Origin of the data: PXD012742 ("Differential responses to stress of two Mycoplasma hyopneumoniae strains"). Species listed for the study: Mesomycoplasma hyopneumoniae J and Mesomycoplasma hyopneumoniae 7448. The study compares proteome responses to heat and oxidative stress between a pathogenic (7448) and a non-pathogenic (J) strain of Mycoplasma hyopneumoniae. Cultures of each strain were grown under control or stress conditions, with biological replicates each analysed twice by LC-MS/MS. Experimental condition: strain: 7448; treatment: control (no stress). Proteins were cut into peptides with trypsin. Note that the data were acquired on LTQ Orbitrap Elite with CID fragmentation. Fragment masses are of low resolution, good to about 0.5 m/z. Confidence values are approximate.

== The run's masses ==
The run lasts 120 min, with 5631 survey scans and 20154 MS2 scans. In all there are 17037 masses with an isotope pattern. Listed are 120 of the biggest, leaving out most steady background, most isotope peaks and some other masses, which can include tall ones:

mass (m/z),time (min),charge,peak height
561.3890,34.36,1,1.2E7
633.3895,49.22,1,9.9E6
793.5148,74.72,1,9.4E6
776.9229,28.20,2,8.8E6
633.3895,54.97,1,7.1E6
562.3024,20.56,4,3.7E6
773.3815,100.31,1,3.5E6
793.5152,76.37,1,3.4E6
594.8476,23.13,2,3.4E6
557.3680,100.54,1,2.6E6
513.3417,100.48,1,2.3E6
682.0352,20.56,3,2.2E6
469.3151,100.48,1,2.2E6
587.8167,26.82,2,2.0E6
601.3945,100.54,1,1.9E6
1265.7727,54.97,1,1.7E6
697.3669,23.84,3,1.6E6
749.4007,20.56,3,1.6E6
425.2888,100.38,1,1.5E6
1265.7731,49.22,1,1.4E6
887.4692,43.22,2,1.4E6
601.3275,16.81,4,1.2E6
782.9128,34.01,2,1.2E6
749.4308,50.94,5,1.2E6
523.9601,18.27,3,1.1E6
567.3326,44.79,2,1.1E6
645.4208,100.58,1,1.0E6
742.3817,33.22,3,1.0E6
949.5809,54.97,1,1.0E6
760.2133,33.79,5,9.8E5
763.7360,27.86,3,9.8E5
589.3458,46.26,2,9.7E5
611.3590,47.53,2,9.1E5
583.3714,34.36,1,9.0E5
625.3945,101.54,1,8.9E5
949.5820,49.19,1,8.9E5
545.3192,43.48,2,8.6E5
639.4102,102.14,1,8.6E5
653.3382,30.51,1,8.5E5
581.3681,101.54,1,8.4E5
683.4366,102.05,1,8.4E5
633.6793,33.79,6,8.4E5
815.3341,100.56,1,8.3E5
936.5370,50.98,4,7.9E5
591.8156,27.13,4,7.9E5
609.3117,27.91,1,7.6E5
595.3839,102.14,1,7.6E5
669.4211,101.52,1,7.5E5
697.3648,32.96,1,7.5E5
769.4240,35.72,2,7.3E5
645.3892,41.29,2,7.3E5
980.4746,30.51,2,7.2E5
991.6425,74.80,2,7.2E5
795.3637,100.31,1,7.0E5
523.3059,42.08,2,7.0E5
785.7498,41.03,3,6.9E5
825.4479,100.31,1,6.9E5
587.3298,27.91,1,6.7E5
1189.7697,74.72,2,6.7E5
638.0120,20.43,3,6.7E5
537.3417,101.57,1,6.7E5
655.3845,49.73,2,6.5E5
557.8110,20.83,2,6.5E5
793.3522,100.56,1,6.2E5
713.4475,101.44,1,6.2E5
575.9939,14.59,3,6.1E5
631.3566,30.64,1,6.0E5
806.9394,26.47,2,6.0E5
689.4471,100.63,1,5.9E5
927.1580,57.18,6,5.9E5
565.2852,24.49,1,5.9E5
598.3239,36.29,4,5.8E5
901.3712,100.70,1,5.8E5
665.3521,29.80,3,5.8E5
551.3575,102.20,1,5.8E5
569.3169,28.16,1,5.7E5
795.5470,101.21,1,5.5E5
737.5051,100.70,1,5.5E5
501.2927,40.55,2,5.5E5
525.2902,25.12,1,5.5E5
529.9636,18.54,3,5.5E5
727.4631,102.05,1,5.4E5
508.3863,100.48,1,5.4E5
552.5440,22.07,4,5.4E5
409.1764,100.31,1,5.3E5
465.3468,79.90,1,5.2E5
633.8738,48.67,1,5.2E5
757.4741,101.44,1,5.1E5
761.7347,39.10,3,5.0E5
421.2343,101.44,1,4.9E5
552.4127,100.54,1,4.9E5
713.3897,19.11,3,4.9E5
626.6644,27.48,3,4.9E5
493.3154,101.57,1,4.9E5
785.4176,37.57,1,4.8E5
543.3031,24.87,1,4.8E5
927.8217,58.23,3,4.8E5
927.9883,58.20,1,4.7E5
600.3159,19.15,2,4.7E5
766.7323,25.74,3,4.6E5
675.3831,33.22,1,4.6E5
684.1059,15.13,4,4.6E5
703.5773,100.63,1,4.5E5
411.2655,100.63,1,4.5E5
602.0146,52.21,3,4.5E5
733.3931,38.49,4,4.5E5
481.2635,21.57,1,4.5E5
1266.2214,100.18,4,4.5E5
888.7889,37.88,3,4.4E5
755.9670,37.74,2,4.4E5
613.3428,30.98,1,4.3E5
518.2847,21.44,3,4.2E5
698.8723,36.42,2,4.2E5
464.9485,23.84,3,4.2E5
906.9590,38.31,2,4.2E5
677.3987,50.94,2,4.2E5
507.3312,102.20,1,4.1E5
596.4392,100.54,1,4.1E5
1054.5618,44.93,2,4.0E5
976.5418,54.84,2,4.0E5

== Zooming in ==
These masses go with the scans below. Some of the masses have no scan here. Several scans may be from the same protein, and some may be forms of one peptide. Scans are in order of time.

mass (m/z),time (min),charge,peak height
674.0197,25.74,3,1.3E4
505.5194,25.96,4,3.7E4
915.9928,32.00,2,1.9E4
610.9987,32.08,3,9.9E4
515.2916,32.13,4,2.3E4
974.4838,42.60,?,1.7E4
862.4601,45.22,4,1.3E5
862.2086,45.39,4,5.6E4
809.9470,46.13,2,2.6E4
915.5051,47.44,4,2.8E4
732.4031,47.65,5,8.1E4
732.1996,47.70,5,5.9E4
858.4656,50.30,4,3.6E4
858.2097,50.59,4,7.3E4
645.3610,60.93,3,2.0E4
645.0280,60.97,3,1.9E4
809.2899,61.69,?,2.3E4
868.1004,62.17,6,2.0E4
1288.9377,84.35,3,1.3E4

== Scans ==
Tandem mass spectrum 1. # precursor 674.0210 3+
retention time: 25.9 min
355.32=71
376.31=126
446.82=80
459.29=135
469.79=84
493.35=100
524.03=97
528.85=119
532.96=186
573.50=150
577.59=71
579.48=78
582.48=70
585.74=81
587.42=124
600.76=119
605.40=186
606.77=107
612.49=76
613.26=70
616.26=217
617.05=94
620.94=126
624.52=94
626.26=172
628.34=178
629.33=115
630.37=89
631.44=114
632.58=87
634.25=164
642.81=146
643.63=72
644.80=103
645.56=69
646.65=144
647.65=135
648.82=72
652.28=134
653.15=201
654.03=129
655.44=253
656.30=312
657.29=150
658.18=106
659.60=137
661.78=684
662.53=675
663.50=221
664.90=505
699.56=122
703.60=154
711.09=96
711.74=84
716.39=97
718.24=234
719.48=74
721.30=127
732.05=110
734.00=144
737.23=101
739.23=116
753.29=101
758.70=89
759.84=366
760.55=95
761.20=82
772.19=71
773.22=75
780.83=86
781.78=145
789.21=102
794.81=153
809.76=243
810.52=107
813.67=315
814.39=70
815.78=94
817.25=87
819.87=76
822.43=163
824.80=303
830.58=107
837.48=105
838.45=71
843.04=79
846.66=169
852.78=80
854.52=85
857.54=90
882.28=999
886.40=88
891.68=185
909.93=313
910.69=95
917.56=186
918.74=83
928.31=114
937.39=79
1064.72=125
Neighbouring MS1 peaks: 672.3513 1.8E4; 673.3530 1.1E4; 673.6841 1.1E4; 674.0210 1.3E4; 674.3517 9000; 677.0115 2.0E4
Assignment: QKDELNQVFAQINDKTK at M+1 0.65 or QKDELN[Deamidated]QVFAQINDKTK 0.15 or Q[Deamidated]KDELNQVFAQINDKTK 0.15 or QKDELNQ[Deamidated]VFAQINDKTK 0.05
The extra dalton could be deamidation or an isotope peak.
Ions assigned, assuming the first: 882.28 [y15^2+], 759.84 [y13^2+], 813.67 [b14-H2O^2+], 824.80 [y14^2+], 532.96 [y9^2+], 605.40 [y5], 917.56 [y8], 846.66 [y7], 822.43 [b14^2+], 703.60 [y12^2+], 646.65 [y11^2+], 459.29 [y8^2+], 376.31 [y3], 1064.72 [y9], 587.42 [b10^2+ or y5-H2O], 918.74 [y8 13C], 355.32 [b3-NH3]

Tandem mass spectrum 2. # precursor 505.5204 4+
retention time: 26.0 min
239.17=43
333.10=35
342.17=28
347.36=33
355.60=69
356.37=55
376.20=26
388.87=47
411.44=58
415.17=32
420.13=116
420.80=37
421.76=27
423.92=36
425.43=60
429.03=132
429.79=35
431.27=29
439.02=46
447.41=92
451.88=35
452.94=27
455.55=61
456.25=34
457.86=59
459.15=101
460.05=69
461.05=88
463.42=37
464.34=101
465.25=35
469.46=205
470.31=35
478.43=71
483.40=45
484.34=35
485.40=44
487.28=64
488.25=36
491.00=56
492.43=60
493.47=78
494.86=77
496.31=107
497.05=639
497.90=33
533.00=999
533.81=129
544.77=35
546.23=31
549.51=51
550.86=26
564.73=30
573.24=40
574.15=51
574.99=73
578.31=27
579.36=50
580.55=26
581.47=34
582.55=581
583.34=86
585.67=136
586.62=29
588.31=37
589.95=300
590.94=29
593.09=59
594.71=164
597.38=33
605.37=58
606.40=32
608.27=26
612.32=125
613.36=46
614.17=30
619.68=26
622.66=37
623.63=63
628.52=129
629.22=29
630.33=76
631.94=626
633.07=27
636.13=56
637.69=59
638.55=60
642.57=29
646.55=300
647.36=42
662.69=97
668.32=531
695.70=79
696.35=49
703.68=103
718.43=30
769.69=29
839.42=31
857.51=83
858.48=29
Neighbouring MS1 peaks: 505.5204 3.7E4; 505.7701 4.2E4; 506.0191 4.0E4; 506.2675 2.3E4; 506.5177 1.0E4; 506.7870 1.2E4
Assignment: QKDELNQVFAQINDKTK 0.99
Ions assigned: 533.00 [y9^2+], 582.55 [y10^2+], 646.55 [y11^2+], 469.46 [b8-H2O^2+ or y12^3+], 429.03 [b7^2+], 703.68 [y12^2+], 459.15 [y8^2+], 605.37 [y5], 718.43 [y6], 376.20 [y3]

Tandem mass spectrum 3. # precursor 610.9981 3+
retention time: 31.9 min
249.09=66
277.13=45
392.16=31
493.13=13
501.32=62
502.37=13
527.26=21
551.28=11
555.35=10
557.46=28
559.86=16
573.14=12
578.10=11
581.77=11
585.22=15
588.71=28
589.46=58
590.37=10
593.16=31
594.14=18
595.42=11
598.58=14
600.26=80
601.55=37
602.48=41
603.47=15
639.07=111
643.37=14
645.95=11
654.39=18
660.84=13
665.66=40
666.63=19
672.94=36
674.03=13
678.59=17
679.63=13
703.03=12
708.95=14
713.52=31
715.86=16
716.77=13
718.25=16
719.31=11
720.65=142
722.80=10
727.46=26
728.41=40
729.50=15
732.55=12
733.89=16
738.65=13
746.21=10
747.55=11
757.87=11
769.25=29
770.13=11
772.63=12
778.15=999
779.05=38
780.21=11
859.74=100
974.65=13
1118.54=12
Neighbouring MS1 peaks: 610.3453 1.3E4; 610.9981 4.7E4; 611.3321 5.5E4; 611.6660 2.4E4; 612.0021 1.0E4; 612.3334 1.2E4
Assignment: LYDYYKSGQIVNVLR 0.99
Ions assigned: 778.15 [y13^2+], 720.65 [y12^2+], 639.07 [y11^2+], 859.74 [y14^2+], 600.26 [y5], 249.09 [a2], 501.32 [y4], 277.13 [b2], 392.16 [b3], 713.52 [y6], 557.46 [y10^2+], 527.26 [a4], 502.37 [y4 13C]

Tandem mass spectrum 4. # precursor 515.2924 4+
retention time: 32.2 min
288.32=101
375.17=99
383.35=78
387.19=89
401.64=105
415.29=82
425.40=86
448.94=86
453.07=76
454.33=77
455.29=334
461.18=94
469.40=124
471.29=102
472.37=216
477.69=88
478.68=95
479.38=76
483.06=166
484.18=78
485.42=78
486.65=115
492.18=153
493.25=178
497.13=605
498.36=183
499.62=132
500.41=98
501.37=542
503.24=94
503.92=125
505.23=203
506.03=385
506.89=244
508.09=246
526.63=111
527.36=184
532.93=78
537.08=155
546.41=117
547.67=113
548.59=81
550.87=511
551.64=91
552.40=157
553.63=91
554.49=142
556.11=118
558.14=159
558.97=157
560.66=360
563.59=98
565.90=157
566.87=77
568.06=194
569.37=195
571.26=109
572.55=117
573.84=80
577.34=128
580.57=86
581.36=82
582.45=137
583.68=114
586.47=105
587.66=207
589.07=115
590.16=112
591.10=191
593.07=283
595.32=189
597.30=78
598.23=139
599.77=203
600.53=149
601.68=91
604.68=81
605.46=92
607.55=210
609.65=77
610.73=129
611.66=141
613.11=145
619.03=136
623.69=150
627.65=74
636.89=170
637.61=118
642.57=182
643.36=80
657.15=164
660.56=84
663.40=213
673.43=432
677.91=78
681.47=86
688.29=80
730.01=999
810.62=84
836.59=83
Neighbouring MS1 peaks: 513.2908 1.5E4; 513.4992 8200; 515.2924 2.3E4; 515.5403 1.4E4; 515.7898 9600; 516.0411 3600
Assignment: VKLYDYYKSGQIVNVLR 0.99
Ions assigned: 730.01 [b12^2+], 501.37 [y4], 673.43 [b11^2+], 493.25 [y9^2+], 288.32 [y2], 387.19 [y3], 836.59 [b14^2+], 609.65 [b10^2+]

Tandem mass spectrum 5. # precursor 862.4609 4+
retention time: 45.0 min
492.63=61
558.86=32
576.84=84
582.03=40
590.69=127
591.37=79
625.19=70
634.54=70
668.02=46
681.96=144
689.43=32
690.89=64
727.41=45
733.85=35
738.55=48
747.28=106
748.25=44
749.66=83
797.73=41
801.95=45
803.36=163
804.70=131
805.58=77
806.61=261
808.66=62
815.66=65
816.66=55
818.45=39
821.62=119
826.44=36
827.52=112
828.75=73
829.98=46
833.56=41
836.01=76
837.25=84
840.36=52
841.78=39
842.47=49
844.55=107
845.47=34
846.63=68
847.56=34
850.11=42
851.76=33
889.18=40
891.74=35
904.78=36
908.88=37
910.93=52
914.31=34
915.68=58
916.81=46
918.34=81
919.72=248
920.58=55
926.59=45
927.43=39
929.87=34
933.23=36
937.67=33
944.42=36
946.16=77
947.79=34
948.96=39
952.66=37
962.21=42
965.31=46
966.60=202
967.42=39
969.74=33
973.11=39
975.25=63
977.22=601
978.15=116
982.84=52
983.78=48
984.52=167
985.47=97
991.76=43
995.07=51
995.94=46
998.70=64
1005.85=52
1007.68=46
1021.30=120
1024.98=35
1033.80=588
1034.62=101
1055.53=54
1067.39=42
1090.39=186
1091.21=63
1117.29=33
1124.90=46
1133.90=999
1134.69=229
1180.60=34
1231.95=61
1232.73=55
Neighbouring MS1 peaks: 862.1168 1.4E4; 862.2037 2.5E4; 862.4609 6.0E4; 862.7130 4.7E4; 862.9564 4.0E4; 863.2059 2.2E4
Assignment: SGNDIHVNM[Oxidation]PVSIIDIINQNTVEVPSPTGLKK at M+1 0.80 or SGNDIHVNM[Oxidation]PVSIIDIIN[Deamidated]QNTVEVPSPTGLKK 0.05 or none of these 0.15
The extra dalton could be deamidation or an isotope peak.
Ions assigned, assuming the first: 1133.90 [y21^2+], 977.22 [y18^2+], 1033.80 [y19^2+], 806.61 [y15^2+], 919.72 [y17^2+], 1090.39 [y20^2+], 984.52 [b9], 590.69 [b11^2+], 821.62 [y23^3+], 827.52 [y8], 747.28 [b14^2+], 985.47 [b9 13C], 837.25 [b8], 749.66 [y14^2+], 918.34 [b17^2+], 1055.53 [y10], 926.59 [y9], 1180.60 [b11]

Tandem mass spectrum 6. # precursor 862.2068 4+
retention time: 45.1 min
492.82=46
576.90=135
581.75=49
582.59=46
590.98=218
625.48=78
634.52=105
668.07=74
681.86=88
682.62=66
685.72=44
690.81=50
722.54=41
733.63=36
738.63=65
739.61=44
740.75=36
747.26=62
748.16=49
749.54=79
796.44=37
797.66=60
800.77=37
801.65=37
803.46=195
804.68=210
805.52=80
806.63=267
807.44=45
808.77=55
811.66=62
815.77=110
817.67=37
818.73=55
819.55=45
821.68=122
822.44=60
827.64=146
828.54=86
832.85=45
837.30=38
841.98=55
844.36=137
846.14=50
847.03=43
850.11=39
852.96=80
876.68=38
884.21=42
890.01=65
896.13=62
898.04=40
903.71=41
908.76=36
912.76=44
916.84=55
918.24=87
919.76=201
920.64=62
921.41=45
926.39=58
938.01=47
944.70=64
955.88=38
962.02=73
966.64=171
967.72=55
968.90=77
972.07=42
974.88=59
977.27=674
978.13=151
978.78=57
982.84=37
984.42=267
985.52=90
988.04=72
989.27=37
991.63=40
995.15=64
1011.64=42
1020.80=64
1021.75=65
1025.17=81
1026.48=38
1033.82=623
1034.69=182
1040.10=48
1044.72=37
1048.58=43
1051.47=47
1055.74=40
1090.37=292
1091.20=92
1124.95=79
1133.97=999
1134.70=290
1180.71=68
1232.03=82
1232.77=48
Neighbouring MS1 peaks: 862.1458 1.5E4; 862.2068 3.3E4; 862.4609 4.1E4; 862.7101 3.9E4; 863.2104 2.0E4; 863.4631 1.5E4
Assignment: SGNDIHVNM[Oxidation]PVSIIDIINQNTVEVPSPTGLKK 0.90
Ions assigned: 1133.97 [y21^2+], 977.27 [y18^2+], 1033.82 [y19^2+], 1090.37 [y20^2+], 984.42 [b9], 806.63 [y15^2+], 590.98 [b11^2+], 919.76 [y17^2+], 827.64 [y8], 821.68 [y23^3+], 634.52 [b12^2+], 985.52 [b9 13C], 918.24 [b17^2+], 828.54 [y8 13C], 1232.03 [y23^2+], 1055.74 [y10], 837.30 [b8]

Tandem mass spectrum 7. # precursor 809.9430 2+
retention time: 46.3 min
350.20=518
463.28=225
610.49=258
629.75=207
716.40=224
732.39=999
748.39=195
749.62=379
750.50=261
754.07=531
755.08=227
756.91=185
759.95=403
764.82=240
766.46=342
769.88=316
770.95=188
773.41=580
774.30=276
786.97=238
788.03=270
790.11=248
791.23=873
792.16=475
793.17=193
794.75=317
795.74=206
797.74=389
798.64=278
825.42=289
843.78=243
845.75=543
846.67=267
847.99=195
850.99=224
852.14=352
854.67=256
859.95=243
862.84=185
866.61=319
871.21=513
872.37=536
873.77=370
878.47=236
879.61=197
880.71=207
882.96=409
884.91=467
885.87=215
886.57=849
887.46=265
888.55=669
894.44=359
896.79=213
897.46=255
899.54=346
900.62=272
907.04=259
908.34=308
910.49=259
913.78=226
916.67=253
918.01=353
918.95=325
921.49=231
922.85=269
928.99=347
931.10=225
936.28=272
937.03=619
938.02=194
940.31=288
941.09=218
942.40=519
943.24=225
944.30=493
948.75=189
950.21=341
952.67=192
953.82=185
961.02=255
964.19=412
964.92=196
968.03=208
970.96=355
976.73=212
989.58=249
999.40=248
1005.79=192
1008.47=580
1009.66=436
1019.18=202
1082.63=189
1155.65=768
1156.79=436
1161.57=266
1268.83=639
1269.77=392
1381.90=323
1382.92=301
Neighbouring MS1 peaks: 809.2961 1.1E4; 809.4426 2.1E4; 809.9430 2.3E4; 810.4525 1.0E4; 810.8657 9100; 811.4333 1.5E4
Assignment: VHLIFYIPEFSPR at M+1 0.99
Ions assigned: 732.39 [y6], 886.57 [b7], 1155.65 [y9], 1268.83 [y10], 1008.47 [y8], 773.41 [b6], 845.75 [y7], 350.20 [b3], 1009.66 [y8 13C], 1156.79 [y9 13C], 759.95 [y12^2+], 1269.77 [y10 13C], 1381.90 [y11], 1382.92 [y11 13C], 774.30 [b6 13C], 846.67 [y7 13C], 887.46 [b7 13C], 610.49 [b5], 463.28 [b4]

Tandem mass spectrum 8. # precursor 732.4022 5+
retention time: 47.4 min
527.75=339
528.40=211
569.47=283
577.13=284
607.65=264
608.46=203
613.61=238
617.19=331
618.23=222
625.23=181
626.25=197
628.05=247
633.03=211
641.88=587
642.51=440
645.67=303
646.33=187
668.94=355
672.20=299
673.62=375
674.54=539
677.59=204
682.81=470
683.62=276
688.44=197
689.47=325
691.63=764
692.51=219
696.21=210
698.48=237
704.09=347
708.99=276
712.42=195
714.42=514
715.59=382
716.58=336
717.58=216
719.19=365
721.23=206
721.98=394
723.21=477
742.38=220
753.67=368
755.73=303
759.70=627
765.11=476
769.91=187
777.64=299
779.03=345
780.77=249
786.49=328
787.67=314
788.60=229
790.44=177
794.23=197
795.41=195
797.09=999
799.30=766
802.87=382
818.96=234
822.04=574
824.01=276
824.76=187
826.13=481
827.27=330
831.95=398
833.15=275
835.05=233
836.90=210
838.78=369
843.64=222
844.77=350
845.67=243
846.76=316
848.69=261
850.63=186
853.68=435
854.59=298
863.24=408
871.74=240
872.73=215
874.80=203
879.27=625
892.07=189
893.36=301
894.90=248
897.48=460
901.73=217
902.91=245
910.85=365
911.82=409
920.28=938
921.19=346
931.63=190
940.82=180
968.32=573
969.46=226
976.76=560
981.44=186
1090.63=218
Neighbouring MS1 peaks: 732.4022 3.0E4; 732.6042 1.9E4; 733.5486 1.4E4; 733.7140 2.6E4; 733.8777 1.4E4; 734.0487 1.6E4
Assignment: SGNDIHVNMPVSIIDIINQNTVEVPSPTGLKKVK at M+1 0.55 or SGNDIHVNMPVSIIDIINQN[Deamidated]TVEVPSPTGLKKVK 0.05 or SGNDIHVNMPVSIIDIIN[Deamidated]QNTVEVPSPTGLKKVK 0.05 or SGN[Deamidated]DIHVNMPVSIIDIINQNTVEVPSPTGLKKVK 0.05 or none of these 0.30
Ions assigned, assuming the first: 920.28 [y17^2+], 968.32 [b9], 976.76 [y18^2+], 723.21 [b7], 969.46 [b9 13C], 1090.63 [y20^2+]

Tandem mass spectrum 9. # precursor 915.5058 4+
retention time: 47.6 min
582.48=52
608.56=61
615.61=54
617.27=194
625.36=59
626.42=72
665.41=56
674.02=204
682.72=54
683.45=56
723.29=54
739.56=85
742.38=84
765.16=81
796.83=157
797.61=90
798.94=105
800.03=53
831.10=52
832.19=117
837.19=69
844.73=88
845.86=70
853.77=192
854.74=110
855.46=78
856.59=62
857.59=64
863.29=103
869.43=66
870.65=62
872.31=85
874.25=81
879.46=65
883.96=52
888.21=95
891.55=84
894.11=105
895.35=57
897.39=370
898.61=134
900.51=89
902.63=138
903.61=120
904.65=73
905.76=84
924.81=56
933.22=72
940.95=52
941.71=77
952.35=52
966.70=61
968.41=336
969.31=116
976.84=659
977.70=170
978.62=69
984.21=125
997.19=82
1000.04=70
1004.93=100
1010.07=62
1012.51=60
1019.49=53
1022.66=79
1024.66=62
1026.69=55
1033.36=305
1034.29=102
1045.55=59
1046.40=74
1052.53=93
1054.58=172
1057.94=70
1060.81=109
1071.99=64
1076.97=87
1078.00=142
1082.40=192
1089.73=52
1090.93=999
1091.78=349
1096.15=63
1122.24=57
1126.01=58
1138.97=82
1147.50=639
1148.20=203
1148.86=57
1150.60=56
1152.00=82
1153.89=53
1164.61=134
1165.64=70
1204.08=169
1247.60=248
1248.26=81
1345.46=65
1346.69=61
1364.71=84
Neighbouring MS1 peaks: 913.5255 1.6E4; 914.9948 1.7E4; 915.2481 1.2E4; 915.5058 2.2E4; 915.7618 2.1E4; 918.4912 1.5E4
Assignment: SGNDIHVNMPVSIIDIIN[Deamidated]QNTVEVPSPTGLKKVK at M+1 0.35 or SGNDIHVNMPVSIIDIINQN[Deamidated]TVEVPSPTGLKKVK at M+1 0.20 or SGNDIHVNMPVSIIDIINQNTVEVPSPTGLKKVK at M+2 0.20 or SGNDIHVNMPVSIIDIINQ[Deamidated]NTVEVPSPTGLKKVK at M+1 0.15
The extra dalton could be deamidation or an isotope peak.
Ions assigned, assuming the first: 1090.93 [y20^2+], 976.84 [y18^2+], 1147.50 [y21^2+ or b11-NH3], 968.41 [b9], 1033.36 [y19^2+], 1247.60 [y23^2+], 1054.58 [y10], 1204.08 [y22^2+], 1164.61 [b11], 969.31 [b9 13C], 798.94 [y15^2+], 739.56 [b14^2+], 1364.71 [b13], 1165.64 [b11 13C], 723.29 [b7]

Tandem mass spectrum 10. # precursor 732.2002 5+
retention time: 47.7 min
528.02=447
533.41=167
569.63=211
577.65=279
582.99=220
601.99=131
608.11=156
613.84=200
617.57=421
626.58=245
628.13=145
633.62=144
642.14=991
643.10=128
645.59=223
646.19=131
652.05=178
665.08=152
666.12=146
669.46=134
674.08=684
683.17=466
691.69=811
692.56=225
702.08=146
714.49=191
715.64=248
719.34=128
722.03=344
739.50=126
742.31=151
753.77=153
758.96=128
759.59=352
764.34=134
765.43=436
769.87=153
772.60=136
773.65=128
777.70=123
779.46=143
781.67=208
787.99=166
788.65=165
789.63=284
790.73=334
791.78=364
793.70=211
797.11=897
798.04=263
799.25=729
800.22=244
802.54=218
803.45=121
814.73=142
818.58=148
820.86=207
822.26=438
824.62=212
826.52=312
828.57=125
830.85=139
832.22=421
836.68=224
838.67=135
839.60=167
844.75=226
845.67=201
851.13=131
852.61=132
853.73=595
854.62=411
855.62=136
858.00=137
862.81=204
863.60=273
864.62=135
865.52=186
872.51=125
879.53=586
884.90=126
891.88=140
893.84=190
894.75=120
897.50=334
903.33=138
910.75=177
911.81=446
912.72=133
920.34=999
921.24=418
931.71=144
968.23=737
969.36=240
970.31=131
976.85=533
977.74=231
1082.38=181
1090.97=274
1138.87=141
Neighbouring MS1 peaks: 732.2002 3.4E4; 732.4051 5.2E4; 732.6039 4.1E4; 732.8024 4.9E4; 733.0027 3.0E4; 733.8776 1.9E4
Assignment: SGNDIHVNMPVSIIDIINQNTVEVPSPTGLKKVK 0.99
Ions assigned: 920.34 [y17^2+], 797.11 [b15^2+], 853.73 [b16^2+], 976.85 [y18^2+], 528.02 [y10^2+], 765.43 [y21^3+], 897.50 [y25^3+]

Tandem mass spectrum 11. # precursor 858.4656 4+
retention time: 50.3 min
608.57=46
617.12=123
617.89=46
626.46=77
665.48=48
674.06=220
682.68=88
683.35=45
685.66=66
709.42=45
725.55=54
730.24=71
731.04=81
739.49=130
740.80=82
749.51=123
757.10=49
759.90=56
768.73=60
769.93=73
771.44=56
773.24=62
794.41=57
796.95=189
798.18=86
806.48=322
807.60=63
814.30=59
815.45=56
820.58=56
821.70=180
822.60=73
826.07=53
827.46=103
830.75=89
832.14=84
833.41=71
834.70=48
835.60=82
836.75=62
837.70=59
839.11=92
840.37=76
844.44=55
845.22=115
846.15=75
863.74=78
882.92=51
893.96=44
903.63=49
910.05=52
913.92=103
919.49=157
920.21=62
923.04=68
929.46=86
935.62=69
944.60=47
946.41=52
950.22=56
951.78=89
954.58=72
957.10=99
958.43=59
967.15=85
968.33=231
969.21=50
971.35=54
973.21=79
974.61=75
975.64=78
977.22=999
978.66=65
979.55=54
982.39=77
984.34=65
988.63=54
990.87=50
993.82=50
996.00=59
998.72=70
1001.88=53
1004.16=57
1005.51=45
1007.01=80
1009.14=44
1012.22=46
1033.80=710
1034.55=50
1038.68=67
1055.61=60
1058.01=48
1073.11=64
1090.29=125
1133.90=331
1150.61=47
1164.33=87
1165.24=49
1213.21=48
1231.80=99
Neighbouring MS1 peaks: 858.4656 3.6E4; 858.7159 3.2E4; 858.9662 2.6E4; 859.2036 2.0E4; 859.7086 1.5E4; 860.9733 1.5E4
Assignment: SGNDIHVNMPVSIIDIINQNTVEVPSPTGLKK at M+1 0.90
Ions assigned: 977.22 [y18^2+], 1033.80 [y19^2+], 1133.90 [y21^2+], 806.48 [y15^2+], 968.33 [b9], 796.95 [b15^2+], 821.70 [y23^3+], 919.49 [y17^2+], 739.49 [b14^2+], 1090.29 [y20^2+], 749.51 [y14^2+], 827.46 [y8], 1231.80 [y23^2+], 682.68 [b13^2+], 1164.33 [b11], 967.15 [b18^2+], 1055.61 [y10], 969.21 [b9 13C], 1165.24 [b11 13C]

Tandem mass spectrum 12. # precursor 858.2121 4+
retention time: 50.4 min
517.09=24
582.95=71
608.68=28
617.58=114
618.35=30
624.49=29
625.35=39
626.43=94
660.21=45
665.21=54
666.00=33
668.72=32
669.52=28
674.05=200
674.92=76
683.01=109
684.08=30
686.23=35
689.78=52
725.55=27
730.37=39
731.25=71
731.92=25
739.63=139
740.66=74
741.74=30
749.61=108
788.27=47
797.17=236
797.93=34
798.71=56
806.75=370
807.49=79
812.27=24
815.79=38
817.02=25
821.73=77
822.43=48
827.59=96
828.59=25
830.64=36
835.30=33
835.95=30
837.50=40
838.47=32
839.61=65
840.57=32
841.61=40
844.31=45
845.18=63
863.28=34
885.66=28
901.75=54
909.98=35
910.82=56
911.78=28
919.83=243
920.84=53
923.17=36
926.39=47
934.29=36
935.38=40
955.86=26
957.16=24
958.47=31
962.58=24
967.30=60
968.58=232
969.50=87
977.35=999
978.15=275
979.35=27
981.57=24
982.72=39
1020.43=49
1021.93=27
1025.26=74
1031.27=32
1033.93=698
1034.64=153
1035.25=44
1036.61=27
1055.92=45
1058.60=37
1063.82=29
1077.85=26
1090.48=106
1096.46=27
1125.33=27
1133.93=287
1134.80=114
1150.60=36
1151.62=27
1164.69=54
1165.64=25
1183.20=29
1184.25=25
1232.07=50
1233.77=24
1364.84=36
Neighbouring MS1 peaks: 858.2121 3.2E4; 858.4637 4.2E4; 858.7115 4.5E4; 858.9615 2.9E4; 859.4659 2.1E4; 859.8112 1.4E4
Against scan 6, the neutral mass is about 15.98 Da lighter. Recurring here: scan 6's b8, y8, y15^2+, y17^2+, y18^2+, y19^2+ and y21^2+.
Assignment: SGNDIHVNMPVSIIDIINQNTVEVPSPTGLKK 0.99
Ions assigned: 977.35 [y18^2+], 1033.93 [y19^2+], 806.75 [y15^2+], 1133.93 [y21^2+], 919.83 [y17^2+], 797.17 [b15^2+], 674.05 [b13-H2O^2+], 739.63 [b14^2+], 683.01 [b13^2+], 749.61 [y14^2+], 827.59 [y8], 626.43 [b12^2+ or y6-NH3], 1164.69 [b11], 837.50 [b8], 730.37 [y7], 828.59 [y8 13C], 1165.64 [b11 13C]

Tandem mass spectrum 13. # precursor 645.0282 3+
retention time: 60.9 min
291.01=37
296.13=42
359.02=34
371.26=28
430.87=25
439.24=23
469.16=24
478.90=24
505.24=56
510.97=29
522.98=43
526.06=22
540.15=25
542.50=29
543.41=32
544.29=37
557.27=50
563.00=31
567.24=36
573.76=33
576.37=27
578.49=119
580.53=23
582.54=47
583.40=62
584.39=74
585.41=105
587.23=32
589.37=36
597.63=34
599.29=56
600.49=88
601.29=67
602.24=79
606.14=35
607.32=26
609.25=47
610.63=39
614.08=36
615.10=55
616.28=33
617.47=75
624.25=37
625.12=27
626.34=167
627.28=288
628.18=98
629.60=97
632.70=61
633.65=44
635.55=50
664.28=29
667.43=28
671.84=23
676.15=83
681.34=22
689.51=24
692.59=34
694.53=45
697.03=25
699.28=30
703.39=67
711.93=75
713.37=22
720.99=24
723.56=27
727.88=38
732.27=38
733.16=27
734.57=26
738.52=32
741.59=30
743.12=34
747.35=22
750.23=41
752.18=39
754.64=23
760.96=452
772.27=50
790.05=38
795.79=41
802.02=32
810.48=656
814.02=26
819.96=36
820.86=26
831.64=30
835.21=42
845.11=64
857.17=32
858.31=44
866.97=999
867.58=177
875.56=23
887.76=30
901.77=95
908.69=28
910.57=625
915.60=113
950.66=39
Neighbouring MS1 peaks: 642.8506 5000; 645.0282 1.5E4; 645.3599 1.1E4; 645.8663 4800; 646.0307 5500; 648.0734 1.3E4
Assignment: ISLVDFVDLLKNSEKNV 0.99
Ions assigned: 866.97 [y15^2+], 810.48 [y14^2+], 910.57 [y16^2+], 760.96 [y13^2+], 578.49 [y15^3+], 629.60 [y11^2+], 901.77 [y16-H2O^2+], 576.37 [y5]

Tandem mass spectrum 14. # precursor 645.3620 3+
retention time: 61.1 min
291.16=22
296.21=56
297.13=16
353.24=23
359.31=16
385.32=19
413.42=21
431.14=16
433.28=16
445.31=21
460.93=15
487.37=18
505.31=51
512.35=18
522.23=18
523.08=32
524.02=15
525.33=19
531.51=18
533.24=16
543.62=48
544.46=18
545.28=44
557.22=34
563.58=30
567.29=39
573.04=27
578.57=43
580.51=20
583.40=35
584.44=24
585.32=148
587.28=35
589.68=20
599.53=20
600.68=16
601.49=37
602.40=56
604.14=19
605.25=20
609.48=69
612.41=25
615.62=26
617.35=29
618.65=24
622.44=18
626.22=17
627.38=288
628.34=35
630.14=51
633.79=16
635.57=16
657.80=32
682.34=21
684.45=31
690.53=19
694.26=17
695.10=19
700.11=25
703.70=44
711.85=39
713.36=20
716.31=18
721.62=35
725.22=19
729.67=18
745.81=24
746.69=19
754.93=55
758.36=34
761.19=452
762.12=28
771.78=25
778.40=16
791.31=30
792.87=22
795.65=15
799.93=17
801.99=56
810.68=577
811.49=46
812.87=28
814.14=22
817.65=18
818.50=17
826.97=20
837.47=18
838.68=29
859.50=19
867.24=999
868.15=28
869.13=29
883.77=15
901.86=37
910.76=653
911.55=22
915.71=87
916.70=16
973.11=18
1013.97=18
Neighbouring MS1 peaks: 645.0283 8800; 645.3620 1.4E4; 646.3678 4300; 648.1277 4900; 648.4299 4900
Assignment: ISLVDFVDLLKNSEKNV at M+1 0.90
Ions assigned: 867.24 [y15^2+], 910.76 [y16^2+], 810.68 [y14^2+], 761.19 [y13^2+], 296.21 [b3-H2O], 413.42 [b4]

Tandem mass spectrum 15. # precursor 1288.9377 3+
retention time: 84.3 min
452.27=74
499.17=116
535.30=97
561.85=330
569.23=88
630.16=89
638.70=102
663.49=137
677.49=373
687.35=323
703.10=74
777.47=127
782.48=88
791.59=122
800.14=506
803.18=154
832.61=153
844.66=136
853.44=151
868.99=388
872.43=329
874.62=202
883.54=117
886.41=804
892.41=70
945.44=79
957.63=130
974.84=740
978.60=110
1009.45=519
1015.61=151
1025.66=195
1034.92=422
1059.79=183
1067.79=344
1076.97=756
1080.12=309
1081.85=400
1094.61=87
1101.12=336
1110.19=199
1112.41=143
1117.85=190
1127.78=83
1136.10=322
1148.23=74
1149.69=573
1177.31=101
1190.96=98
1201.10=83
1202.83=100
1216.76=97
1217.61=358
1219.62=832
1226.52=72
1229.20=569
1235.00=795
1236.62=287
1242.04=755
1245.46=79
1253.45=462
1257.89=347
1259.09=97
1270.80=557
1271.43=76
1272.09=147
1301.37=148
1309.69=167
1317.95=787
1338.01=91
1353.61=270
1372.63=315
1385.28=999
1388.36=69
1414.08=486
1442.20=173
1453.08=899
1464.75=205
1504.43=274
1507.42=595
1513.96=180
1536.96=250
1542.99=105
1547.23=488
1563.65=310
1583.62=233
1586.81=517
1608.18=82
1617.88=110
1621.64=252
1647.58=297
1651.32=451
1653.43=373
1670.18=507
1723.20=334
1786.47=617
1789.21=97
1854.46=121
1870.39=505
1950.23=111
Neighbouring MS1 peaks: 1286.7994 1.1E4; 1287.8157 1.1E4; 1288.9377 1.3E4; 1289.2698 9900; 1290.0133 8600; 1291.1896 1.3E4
Assignment: unassigned

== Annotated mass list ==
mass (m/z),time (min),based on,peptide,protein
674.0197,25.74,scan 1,QKDELNQVFAQINDKTK at M+1 (uncertain),dnaJ
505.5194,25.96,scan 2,QKDELNQVFAQINDKTK,dnaJ
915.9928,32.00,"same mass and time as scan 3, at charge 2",LYDYYKSGQIVNVLR,dnaJ
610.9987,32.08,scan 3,LYDYYKSGQIVNVLR,dnaJ
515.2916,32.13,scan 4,VKLYDYYKSGQIVNVLR,dnaJ
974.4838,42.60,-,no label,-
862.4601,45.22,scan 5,SGNDIHVNM[Oxidation]PVSIIDIINQNTVEVPSPTGLKK at M+1 (uncertain),dnaJ
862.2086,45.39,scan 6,SGNDIHVNM[Oxidation]PVSIIDIINQNTVEVPSPTGLKK,dnaJ
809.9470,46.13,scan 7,VHLIFYIPEFSPR at M+1,dnaJ
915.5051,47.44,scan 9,SGNDIHVNMPVSIIDIIN[Deamidated]QNTVEVPSPTGLKKVK at M+1 (uncertain),dnaJ
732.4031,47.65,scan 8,SGNDIHVNMPVSIIDIINQNTVEVPSPTGLKKVK at M+1 (uncertain),"dnaJ, if the peptide is right"
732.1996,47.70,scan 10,SGNDIHVNMPVSIIDIINQNTVEVPSPTGLKKVK,dnaJ
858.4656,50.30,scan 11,SGNDIHVNMPVSIIDIINQNTVEVPSPTGLKK at M+1,dnaJ
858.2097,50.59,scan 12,SGNDIHVNMPVSIIDIINQNTVEVPSPTGLKK,dnaJ
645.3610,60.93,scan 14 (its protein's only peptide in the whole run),ISLVDFVDLLKNSEKNV at M+1,thrS (rests on one peptide)
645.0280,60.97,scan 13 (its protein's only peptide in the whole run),ISLVDFVDLLKNSEKNV,thrS (rests on one peptide)
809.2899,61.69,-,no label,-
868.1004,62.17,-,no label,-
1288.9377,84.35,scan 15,no label,-

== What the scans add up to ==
- Scans 1, 2, 3, 4, 5, 6, 7, 9, 10, 11 and 12: 6 peptides of Chaperone protein DnaJ (dnaJ, Q4A8U4). These scans cover residues 272-320 and 337-366 of its 374 residues. Scan 8 may belong here too.